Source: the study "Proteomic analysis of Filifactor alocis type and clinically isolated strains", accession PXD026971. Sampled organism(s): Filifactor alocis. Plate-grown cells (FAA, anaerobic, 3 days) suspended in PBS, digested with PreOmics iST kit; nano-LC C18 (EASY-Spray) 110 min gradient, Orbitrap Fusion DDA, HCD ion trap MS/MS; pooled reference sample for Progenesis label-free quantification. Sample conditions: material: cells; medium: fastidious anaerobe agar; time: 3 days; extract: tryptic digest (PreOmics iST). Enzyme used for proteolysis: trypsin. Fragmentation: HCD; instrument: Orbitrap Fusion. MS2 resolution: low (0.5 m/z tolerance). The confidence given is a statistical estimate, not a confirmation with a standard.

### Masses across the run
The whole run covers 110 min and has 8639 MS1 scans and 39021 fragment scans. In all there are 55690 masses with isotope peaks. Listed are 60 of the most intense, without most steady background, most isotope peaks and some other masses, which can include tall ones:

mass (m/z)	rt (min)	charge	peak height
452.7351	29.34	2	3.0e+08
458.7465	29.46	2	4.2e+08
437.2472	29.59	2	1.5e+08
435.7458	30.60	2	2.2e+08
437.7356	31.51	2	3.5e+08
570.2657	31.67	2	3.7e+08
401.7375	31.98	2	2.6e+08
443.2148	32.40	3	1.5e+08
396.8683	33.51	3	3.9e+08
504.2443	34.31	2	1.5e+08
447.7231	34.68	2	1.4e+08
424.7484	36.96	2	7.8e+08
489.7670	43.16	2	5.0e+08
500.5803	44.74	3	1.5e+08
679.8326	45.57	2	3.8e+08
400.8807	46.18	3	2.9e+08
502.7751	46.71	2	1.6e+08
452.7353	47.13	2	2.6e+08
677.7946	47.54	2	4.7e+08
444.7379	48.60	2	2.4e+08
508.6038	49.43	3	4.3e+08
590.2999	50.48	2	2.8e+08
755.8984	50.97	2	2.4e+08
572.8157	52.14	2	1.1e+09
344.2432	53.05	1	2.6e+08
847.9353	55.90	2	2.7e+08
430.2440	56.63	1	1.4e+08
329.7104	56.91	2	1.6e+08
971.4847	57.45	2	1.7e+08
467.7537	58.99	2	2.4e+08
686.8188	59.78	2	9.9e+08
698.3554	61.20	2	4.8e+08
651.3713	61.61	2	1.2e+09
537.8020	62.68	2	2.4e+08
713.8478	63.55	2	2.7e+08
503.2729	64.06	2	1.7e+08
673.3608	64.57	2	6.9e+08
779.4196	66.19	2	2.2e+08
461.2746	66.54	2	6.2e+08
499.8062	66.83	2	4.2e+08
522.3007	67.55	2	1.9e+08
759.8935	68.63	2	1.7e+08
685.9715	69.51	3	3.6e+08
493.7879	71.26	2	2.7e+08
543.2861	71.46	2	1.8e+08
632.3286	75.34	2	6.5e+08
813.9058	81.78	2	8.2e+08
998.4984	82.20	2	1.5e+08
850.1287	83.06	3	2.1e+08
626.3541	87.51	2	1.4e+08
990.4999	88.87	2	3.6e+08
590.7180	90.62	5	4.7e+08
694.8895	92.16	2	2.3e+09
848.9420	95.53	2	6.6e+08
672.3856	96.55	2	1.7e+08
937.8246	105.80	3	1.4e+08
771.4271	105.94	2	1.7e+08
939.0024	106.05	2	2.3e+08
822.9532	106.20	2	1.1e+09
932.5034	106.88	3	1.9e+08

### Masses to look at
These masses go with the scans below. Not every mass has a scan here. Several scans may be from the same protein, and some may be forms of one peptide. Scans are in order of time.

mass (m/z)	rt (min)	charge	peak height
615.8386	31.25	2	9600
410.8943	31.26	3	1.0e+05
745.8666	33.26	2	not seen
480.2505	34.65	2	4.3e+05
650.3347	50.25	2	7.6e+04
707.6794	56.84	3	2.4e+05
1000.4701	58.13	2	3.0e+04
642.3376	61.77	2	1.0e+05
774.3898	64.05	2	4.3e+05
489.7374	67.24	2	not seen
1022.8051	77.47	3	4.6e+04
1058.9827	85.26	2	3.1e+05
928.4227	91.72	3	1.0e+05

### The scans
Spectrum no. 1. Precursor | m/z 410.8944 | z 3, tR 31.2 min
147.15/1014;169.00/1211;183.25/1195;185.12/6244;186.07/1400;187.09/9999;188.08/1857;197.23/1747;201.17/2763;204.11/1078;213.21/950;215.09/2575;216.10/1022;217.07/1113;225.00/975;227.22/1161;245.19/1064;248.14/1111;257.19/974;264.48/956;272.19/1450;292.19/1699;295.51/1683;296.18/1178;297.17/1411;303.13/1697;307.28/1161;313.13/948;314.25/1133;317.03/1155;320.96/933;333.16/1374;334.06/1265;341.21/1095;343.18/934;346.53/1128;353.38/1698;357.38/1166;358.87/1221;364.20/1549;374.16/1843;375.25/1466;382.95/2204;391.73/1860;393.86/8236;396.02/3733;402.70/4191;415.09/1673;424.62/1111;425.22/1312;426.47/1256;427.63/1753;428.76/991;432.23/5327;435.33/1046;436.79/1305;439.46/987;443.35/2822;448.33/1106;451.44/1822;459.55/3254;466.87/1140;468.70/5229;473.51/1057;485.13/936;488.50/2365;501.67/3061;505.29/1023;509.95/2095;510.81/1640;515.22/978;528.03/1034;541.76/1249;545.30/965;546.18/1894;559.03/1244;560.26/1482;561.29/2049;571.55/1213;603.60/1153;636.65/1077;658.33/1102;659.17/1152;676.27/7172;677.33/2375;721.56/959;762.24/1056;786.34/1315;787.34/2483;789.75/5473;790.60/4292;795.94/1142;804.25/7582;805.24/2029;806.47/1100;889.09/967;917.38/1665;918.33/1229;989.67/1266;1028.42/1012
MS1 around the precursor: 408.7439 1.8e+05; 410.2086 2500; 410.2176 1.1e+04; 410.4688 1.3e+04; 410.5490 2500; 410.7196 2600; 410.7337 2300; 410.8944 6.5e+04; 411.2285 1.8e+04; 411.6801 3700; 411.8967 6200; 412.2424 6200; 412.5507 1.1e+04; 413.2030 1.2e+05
Peaks accounted for: 804.25 = y6+ | 676.27 = y5+ | 185.12 = a2+ | 432.23 = y3+ | 402.70 = y6++ | 459.55 = y7++ | 677.33 = y5+ M+1 | 509.95 = y8++ | 561.29 = y4+ | 805.24 = y6+ M+1 | 303.13 = y2+ | 917.38 = y7+ | 918.33 = y7+ M+1 | 296.18 = b3-H2O+ | 314.25 = b3+ | 147.15 = y1+ | 213.21 = b2+
Best candidate: IVTLQDEERK 99%
From: Copper amine oxidase domain protein (HMPREF0389_00784, D6GQ09)

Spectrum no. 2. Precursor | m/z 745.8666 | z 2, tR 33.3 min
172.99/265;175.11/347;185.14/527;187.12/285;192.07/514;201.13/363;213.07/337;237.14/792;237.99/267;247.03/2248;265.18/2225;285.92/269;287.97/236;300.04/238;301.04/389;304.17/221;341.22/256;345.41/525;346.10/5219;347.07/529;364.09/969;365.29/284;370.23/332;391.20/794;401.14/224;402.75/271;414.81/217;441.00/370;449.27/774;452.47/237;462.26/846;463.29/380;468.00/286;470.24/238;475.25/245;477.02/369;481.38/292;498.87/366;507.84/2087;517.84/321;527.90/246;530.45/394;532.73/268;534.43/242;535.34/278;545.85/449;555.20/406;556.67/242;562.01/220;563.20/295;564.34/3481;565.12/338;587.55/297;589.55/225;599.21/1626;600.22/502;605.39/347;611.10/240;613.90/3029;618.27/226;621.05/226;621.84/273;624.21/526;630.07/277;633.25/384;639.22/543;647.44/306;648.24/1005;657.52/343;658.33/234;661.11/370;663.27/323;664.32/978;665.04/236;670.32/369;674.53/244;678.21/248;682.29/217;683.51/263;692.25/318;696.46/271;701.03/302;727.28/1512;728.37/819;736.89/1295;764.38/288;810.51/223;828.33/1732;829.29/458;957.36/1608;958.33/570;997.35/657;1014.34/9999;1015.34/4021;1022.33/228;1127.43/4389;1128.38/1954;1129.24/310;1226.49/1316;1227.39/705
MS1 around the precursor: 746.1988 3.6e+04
Peaks accounted for: 1014.34 = y9+ | 346.10 = b3-H2O+ | 1127.43 = y10+ | 1015.34 = y9+ M+1 | 564.34 = y10++ | 613.90 = y11++ | 247.03 = b2-H2O+ | 265.18 = b2+ | 507.84 = y9++ | 1128.38 = y10+ M+1 | 828.33 = y7+ | 599.21 = y5+ | 957.36 = y8+ | 727.28 = y6+ | 1226.49 = y11+ | 736.89 = precursor-H2O++ | 664.32 = y12++ | 364.09 = b3+ | 462.26 = y4+ | 728.37 = y6+ M+1 | 391.20 = y3+ | 237.14 = a2+ | 449.27 = a4+ | 1227.39 = y11+ M+1 | 997.35 = y9-NH3+ | 958.33 = y8+ M+1 | 600.22 = y5+ M+1 | 829.29 = y7+ M+1 | 175.11 = y1+ | 663.27 = b6+ | 764.38 = b7+ | 304.17 = y2+
Best candidate: YTVIGETQHASER 99%
From: Copper amine oxidase domain protein (HMPREF0389_00784, D6GQ09)

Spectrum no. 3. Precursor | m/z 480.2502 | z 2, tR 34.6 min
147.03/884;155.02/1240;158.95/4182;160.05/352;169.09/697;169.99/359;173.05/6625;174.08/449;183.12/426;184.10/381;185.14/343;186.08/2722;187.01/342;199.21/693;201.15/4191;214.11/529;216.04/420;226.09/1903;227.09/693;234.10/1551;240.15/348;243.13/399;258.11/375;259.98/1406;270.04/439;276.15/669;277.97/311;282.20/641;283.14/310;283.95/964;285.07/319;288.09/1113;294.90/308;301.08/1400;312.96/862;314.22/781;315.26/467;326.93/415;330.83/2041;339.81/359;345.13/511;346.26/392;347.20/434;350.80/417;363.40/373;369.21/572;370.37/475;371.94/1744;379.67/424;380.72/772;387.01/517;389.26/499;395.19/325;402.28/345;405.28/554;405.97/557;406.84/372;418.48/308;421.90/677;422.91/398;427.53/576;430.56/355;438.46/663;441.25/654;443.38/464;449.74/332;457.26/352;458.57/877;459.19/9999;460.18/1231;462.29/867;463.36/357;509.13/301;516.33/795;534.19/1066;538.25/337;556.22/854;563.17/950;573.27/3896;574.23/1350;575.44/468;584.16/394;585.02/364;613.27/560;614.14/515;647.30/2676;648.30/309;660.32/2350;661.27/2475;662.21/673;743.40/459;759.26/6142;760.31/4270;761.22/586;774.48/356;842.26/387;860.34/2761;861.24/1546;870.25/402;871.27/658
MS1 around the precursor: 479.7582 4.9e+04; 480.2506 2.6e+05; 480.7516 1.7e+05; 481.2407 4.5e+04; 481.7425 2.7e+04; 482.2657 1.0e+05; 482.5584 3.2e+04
Peaks accounted for: 459.19 = y4+ | 173.05 = a2+ | 759.26 = y6+ | 201.15 = b2+ | 158.95 = W immonium | 573.27 = y5+ | 860.34 = y7+ | 234.10 = y2+ | 861.24 = y7+ M+1 | 574.23 = y5+ M+1 | 460.18 = y4+ M+1 | 147.03 = y1+ | 556.22 = y5-NH3+ | 369.21 = b3-H2O+ | 345.13 = y3-NH3+ | 183.12 = b2-H2O+ | 216.04 = y2-H2O+
Best candidate: VTWNPQSK 90%
From: Copper amine oxidase domain protein (HMPREF0389_00784, D6GQ09)

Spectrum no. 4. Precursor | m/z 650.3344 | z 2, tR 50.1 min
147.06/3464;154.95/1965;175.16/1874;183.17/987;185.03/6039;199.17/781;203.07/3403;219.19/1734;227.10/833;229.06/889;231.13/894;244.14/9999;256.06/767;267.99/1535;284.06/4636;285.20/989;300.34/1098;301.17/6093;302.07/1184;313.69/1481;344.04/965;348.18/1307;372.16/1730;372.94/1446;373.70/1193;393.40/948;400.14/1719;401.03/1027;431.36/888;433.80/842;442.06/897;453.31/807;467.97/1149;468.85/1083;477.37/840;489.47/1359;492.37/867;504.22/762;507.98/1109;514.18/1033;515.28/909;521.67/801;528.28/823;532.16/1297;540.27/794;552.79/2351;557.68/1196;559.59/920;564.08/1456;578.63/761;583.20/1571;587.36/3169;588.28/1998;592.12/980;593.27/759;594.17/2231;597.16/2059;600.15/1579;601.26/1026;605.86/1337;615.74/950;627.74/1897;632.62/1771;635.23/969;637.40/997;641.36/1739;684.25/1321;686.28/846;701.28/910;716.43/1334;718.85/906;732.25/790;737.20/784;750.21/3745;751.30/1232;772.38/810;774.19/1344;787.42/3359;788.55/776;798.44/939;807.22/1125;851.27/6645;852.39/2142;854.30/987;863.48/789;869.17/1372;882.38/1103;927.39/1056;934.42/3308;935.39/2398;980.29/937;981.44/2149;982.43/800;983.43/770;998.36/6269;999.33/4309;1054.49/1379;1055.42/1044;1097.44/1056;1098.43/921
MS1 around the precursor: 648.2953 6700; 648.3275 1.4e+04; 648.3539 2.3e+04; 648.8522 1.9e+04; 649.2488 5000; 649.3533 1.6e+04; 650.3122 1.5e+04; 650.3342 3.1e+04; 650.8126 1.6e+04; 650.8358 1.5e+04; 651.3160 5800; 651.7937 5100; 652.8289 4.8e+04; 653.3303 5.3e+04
Peaks accounted for: 851.27 = y8+ | 998.36 = y9+ | 185.03 = b2-H2O+ | 284.06 = b3-H2O+ | 999.33 = y9+ M+1 | 750.21 = y7+ | 147.06 = y1+ | 203.07 = b2+ | 594.17 = y5+ | 852.39 = y8+ M+1 | 641.36 = precursor-H2O++ | 1054.49 = b10+ | 532.16 = b5-H2O+ | 751.30 = y7+ M+1 | 1097.44 = y10+ | 1055.42 = b10+ M+1 | 1098.43 = y10+ M+1 | 229.06 = y2-NH3+ | 540.27 = y10-H2O++ | 732.25 = y7-H2O+
Best candidate: TTVFTVGSNM(ox)VK 99%
From: Copper amine oxidase domain protein (HMPREF0389_00784, D6GQ09)

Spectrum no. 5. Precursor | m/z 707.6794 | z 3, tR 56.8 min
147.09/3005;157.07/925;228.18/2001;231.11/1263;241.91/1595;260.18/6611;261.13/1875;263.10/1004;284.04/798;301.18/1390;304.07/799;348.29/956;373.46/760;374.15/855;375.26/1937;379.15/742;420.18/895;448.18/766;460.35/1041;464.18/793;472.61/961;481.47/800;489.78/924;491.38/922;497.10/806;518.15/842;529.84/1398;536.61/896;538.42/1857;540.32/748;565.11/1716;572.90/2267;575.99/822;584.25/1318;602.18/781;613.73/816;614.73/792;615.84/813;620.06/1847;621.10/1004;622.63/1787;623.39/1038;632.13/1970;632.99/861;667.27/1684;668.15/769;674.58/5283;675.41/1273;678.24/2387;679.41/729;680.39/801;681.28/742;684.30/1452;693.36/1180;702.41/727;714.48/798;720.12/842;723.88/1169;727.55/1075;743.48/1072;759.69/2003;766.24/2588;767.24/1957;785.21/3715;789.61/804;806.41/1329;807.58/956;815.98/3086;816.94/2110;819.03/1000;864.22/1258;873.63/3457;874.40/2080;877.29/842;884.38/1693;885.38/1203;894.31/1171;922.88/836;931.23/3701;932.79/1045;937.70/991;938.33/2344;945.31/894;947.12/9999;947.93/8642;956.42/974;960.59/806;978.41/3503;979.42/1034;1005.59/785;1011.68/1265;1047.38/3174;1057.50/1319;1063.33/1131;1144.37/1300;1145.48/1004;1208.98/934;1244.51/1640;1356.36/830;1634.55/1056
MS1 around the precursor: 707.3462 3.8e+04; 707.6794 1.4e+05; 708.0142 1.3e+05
Peaks accounted for: no ion series assigned
Best candidate: unassigned

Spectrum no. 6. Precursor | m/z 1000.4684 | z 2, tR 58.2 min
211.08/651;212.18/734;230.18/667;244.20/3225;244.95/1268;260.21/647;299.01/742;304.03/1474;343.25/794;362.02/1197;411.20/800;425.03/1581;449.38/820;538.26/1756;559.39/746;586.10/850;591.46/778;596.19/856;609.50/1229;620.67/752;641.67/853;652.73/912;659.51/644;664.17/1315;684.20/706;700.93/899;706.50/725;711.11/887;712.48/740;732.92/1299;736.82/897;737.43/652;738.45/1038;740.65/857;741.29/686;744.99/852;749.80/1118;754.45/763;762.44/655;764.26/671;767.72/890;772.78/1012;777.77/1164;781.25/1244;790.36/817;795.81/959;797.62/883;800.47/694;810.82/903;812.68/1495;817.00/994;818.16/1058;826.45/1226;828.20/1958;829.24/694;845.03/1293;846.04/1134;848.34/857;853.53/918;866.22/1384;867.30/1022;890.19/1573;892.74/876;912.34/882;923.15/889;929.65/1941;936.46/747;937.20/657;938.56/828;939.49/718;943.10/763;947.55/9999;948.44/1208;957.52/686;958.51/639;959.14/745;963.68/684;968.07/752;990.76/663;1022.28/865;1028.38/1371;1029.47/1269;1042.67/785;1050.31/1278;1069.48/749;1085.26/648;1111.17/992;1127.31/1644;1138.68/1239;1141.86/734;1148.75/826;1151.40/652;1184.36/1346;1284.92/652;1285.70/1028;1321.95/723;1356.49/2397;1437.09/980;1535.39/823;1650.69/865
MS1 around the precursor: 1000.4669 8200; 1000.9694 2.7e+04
Peaks accounted for: no ion series assigned
Best candidate: unassigned

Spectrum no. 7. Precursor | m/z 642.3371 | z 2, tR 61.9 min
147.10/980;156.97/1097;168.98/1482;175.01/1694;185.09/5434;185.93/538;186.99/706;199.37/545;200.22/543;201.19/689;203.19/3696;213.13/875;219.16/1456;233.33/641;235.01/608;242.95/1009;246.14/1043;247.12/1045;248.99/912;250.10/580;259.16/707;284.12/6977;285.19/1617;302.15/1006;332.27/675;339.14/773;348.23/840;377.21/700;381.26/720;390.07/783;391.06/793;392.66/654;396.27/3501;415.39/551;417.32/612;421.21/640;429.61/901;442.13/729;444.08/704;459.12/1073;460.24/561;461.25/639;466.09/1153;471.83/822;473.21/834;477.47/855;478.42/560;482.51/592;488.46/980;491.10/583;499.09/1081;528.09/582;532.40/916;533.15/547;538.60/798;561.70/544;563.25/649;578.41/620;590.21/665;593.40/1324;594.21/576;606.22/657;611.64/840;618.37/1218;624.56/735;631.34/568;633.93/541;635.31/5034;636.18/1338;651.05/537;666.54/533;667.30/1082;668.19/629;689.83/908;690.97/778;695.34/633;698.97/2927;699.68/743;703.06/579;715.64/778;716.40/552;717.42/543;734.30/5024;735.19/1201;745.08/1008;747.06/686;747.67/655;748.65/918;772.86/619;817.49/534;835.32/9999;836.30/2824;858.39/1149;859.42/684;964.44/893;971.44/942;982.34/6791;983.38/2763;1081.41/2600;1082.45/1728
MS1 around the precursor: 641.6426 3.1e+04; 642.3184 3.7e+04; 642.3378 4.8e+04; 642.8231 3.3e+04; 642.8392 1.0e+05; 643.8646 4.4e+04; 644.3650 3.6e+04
Against scan 4, this peptide measures about 15.99 Da lighter. Recurring here: that scan's b2+ and y1+. Shifted by that mass: that scan's y7+ to 734.30, y8+ to 835.32, y9+ to 982.34, y10+ to 1081.41.
Peaks accounted for: 835.32 = y8+ | 284.12 = b3-H2O+ | 982.34 = y9+ | 185.09 = b2-H2O+ | 635.31 = y6+ | 734.30 = y7+ | 203.19 = b2+ | 836.30 = y8+ M+1 | 983.38 = y9+ M+1 | 1081.41 = y10+ | 1082.45 = y10+ M+1 | 175.01 = a2+ | 636.18 = y6+ M+1 | 735.19 = y7+ M+1 | 246.14 = y2+ | 302.15 = b3+ | 147.10 = y1+ | 964.44 = y9-H2O+ | 473.21 = y4-H2O+ | 377.21 = y3+ | 421.21 = a4+ | 491.10 = y4+ | 631.34 = b6-H2O+
Best candidate: TTVFTVGSNMVK 99%
From: Copper amine oxidase domain protein (HMPREF0389_00784, D6GQ09)

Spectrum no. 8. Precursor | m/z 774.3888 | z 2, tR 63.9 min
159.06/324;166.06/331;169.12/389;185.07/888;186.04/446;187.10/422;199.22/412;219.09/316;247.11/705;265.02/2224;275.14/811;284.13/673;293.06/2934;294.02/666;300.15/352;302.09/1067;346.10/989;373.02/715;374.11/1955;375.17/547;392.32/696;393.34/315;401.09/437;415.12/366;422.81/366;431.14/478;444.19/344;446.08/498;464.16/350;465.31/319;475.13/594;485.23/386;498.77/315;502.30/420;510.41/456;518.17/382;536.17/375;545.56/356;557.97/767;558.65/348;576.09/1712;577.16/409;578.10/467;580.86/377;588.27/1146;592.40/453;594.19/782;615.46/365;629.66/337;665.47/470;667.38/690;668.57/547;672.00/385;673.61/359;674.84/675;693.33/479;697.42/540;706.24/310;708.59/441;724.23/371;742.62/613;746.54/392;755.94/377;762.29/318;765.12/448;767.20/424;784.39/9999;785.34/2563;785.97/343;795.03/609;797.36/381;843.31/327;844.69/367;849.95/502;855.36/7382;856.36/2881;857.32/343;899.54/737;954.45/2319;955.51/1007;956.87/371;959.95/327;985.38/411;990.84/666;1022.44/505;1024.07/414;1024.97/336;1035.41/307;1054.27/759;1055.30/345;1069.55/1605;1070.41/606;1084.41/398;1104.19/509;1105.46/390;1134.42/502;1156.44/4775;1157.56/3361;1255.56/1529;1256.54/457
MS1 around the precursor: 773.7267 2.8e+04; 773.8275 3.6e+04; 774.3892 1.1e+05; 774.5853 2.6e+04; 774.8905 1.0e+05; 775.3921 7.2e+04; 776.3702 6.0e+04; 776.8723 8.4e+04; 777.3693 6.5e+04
Peaks accounted for: 784.39 = y7+ | 855.36 = y8+ | 1156.44 = y11+ | 1157.56 = y11+ M+1 | 293.06 = b2+ | 856.36 = y8+ M+1 | 785.34 = y7+ M+1 | 954.45 = y9+ | 265.02 = a2+ | 374.11 = b3-H2O+ | 576.09 = b5-H2O+ | 1069.55 = y10+ | 1255.56 = y12+ | 588.27 = y5+ | 955.51 = y9+ M+1 | 346.10 = y3+ | 275.14 = b2-H2O+ | 594.19 = b5+ | 1070.41 = y10+ M+1 | 475.13 = y4+ | 375.17 = b3-H2O+ M+1 | 693.33 = b6+ | 1256.54 = y12+ M+1 | 843.31 = b8-H2O+
Best candidate: EYVSDVAPVIENGR 99%
From: Copper amine oxidase domain protein (HMPREF0389_00784, D6GQ09)

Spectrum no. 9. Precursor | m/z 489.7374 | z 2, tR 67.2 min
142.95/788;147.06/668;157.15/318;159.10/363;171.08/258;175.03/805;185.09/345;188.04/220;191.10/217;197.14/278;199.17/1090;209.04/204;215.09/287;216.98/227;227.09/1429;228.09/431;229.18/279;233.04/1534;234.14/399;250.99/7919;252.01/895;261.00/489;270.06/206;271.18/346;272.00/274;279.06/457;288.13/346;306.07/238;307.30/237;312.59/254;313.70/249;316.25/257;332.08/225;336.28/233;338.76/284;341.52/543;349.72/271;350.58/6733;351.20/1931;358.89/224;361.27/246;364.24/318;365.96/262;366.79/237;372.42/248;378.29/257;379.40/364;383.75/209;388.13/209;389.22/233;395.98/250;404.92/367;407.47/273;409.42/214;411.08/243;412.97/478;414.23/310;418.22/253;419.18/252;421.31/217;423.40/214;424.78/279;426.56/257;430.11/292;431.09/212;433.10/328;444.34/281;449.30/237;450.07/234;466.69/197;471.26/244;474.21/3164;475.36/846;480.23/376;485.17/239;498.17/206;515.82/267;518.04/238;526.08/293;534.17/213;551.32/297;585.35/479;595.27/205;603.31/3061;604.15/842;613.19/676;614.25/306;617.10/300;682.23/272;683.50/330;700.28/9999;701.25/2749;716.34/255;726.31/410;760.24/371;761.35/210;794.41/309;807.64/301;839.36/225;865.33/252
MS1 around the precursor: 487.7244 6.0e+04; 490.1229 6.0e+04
Peaks accounted for: 700.28 = y5+ | 250.99 = a2+ | 350.58 = y5++ | 474.21 = y3+ | 603.31 = y4+ | 701.25 = y5+ M+1 | 475.36 = y3+ M+1 | 604.15 = y4+ M+1 | 175.03 = y1+ | 261.00 = b2-H2O+ | 279.06 = b2+ | 159.10 = W immonium | 288.13 = y2+
Best candidate: DYPEWIR 90%
From: Uncharacterized protein (HMPREF0389_01030, D6GQQ5)

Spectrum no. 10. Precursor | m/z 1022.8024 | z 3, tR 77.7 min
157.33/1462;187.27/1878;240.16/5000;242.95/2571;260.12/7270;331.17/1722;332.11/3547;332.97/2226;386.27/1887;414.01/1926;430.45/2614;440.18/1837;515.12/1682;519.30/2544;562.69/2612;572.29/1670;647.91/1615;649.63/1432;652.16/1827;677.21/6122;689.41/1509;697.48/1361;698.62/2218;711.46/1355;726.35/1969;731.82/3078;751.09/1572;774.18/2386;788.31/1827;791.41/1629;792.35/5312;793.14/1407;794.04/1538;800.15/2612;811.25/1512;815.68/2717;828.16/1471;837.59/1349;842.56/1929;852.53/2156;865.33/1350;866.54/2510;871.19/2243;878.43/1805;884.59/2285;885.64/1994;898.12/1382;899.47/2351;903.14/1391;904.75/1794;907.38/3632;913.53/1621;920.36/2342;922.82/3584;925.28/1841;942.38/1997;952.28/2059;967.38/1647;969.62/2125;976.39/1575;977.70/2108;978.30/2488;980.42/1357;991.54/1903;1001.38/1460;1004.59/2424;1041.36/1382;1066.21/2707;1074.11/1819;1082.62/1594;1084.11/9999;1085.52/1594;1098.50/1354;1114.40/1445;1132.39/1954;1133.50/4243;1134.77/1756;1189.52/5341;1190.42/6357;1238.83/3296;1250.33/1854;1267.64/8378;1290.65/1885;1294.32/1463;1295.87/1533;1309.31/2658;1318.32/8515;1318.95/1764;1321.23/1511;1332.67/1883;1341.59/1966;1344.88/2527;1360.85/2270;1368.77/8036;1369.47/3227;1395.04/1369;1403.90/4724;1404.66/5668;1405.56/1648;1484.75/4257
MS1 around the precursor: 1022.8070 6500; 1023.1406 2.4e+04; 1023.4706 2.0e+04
Peaks accounted for: no ion series assigned
Best candidate: not identified

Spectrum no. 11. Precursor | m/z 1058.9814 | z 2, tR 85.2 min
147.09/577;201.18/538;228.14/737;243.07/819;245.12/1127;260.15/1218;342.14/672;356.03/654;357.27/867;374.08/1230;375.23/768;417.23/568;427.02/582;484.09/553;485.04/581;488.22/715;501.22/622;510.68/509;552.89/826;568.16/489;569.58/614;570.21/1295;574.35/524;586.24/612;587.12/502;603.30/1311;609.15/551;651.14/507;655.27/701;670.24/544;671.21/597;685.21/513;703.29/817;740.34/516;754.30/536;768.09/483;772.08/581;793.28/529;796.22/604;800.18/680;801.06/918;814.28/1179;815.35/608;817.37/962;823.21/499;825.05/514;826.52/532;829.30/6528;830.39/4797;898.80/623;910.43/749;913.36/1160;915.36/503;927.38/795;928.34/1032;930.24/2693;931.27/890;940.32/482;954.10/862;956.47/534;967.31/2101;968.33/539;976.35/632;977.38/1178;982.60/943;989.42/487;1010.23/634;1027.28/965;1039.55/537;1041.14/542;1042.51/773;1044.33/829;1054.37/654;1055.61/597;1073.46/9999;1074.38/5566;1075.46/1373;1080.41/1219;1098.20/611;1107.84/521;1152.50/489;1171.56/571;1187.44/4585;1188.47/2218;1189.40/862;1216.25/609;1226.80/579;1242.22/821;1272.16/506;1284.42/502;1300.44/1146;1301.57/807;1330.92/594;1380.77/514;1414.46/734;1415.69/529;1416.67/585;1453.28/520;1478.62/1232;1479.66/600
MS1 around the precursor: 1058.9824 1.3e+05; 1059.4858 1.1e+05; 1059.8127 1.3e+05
Peaks accounted for: 1073.46 = y9+ | 829.30 = y7+ | 1074.38 = y9+ M+1 | 1187.44 = y10+ | 930.24 = b8+ | 1188.47 = y10+ M+1 | 603.30 = y5+ | 260.15 = y2+ | 913.36 = b8-NH3+ | 1300.44 = y11+ | 1027.28 = b9-NH3+ | 817.37 = b7+ | 931.27 = b8+ M+1 | 1044.33 = b9+ | 243.07 = y2-NH3+ | 703.29 = b6+ | 1301.57 = y11+ M+1 | 488.22 = y4+ | 800.18 = b7-NH3+ | 976.35 = y8+ | 586.24 = y5-NH3+ | 427.02 = b4-H2O+ | 147.09 = y1+ | 201.18 = b2+ | 685.21 = b6-H2O+
Best candidate: AEDEEENLNPFPEDIDLK 99%
From: Uncharacterized protein (HMPREF0389_01028, D6GQQ3)

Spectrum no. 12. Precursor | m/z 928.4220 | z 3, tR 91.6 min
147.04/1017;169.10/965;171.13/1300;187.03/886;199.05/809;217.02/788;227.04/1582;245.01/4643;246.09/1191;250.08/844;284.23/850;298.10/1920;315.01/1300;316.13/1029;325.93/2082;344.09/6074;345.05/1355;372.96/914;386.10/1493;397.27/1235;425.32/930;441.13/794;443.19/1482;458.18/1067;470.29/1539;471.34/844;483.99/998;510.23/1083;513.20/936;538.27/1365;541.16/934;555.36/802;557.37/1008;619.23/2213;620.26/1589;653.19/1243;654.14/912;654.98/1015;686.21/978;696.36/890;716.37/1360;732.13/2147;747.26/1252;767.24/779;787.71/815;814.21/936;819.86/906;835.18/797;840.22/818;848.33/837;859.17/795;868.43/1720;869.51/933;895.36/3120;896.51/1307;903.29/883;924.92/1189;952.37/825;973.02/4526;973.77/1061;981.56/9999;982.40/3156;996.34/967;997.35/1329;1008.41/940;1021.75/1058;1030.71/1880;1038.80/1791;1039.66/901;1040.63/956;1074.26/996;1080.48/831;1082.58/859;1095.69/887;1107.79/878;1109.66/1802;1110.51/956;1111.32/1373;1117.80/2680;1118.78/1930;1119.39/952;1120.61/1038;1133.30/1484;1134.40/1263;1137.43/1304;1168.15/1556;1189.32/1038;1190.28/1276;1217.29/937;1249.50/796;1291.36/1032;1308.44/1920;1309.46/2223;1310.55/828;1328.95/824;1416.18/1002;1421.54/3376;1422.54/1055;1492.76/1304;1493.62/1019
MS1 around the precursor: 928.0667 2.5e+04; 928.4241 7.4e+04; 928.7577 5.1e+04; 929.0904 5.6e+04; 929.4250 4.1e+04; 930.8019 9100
Peaks accounted for: no ion series assigned
Best candidate: unidentified

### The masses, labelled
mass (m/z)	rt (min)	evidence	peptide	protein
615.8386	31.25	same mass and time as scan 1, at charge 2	IVTLQDEERK	Copper amine oxidase domain protein (D6GQ09)
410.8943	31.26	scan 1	IVTLQDEERK	Copper amine oxidase domain protein (D6GQ09)
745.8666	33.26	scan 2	YTVIGETQHASER	Copper amine oxidase domain protein (D6GQ09)
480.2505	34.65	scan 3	VTWNPQSK	Copper amine oxidase domain protein (D6GQ09)
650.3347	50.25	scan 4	TTVFTVGSNM(ox)VK	Copper amine oxidase domain protein (D6GQ09)
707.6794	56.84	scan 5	not assigned	-
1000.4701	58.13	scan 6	not assigned	-
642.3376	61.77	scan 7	TTVFTVGSNMVK	Copper amine oxidase domain protein (D6GQ09)
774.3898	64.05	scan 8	EYVSDVAPVIENGR	Copper amine oxidase domain protein (D6GQ09)
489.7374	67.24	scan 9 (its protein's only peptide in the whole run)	DYPEWIR	Uncharacterized protein (D6GQQ5) (rests on one peptide)
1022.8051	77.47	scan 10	not assigned	-
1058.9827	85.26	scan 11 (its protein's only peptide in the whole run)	AEDEEENLNPFPEDIDLK	Uncharacterized protein (D6GQQ3) (rests on one peptide)
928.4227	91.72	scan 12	not assigned	-

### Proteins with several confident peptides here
- Scans 1, 2, 3, 4, 7 and 8: 5 peptides of Copper amine oxidase domain protein (HMPREF0389_00784, D6GQ09). These scans cover residues 724-748, 784-793, 809-822 and 838-845 of its 851 residues.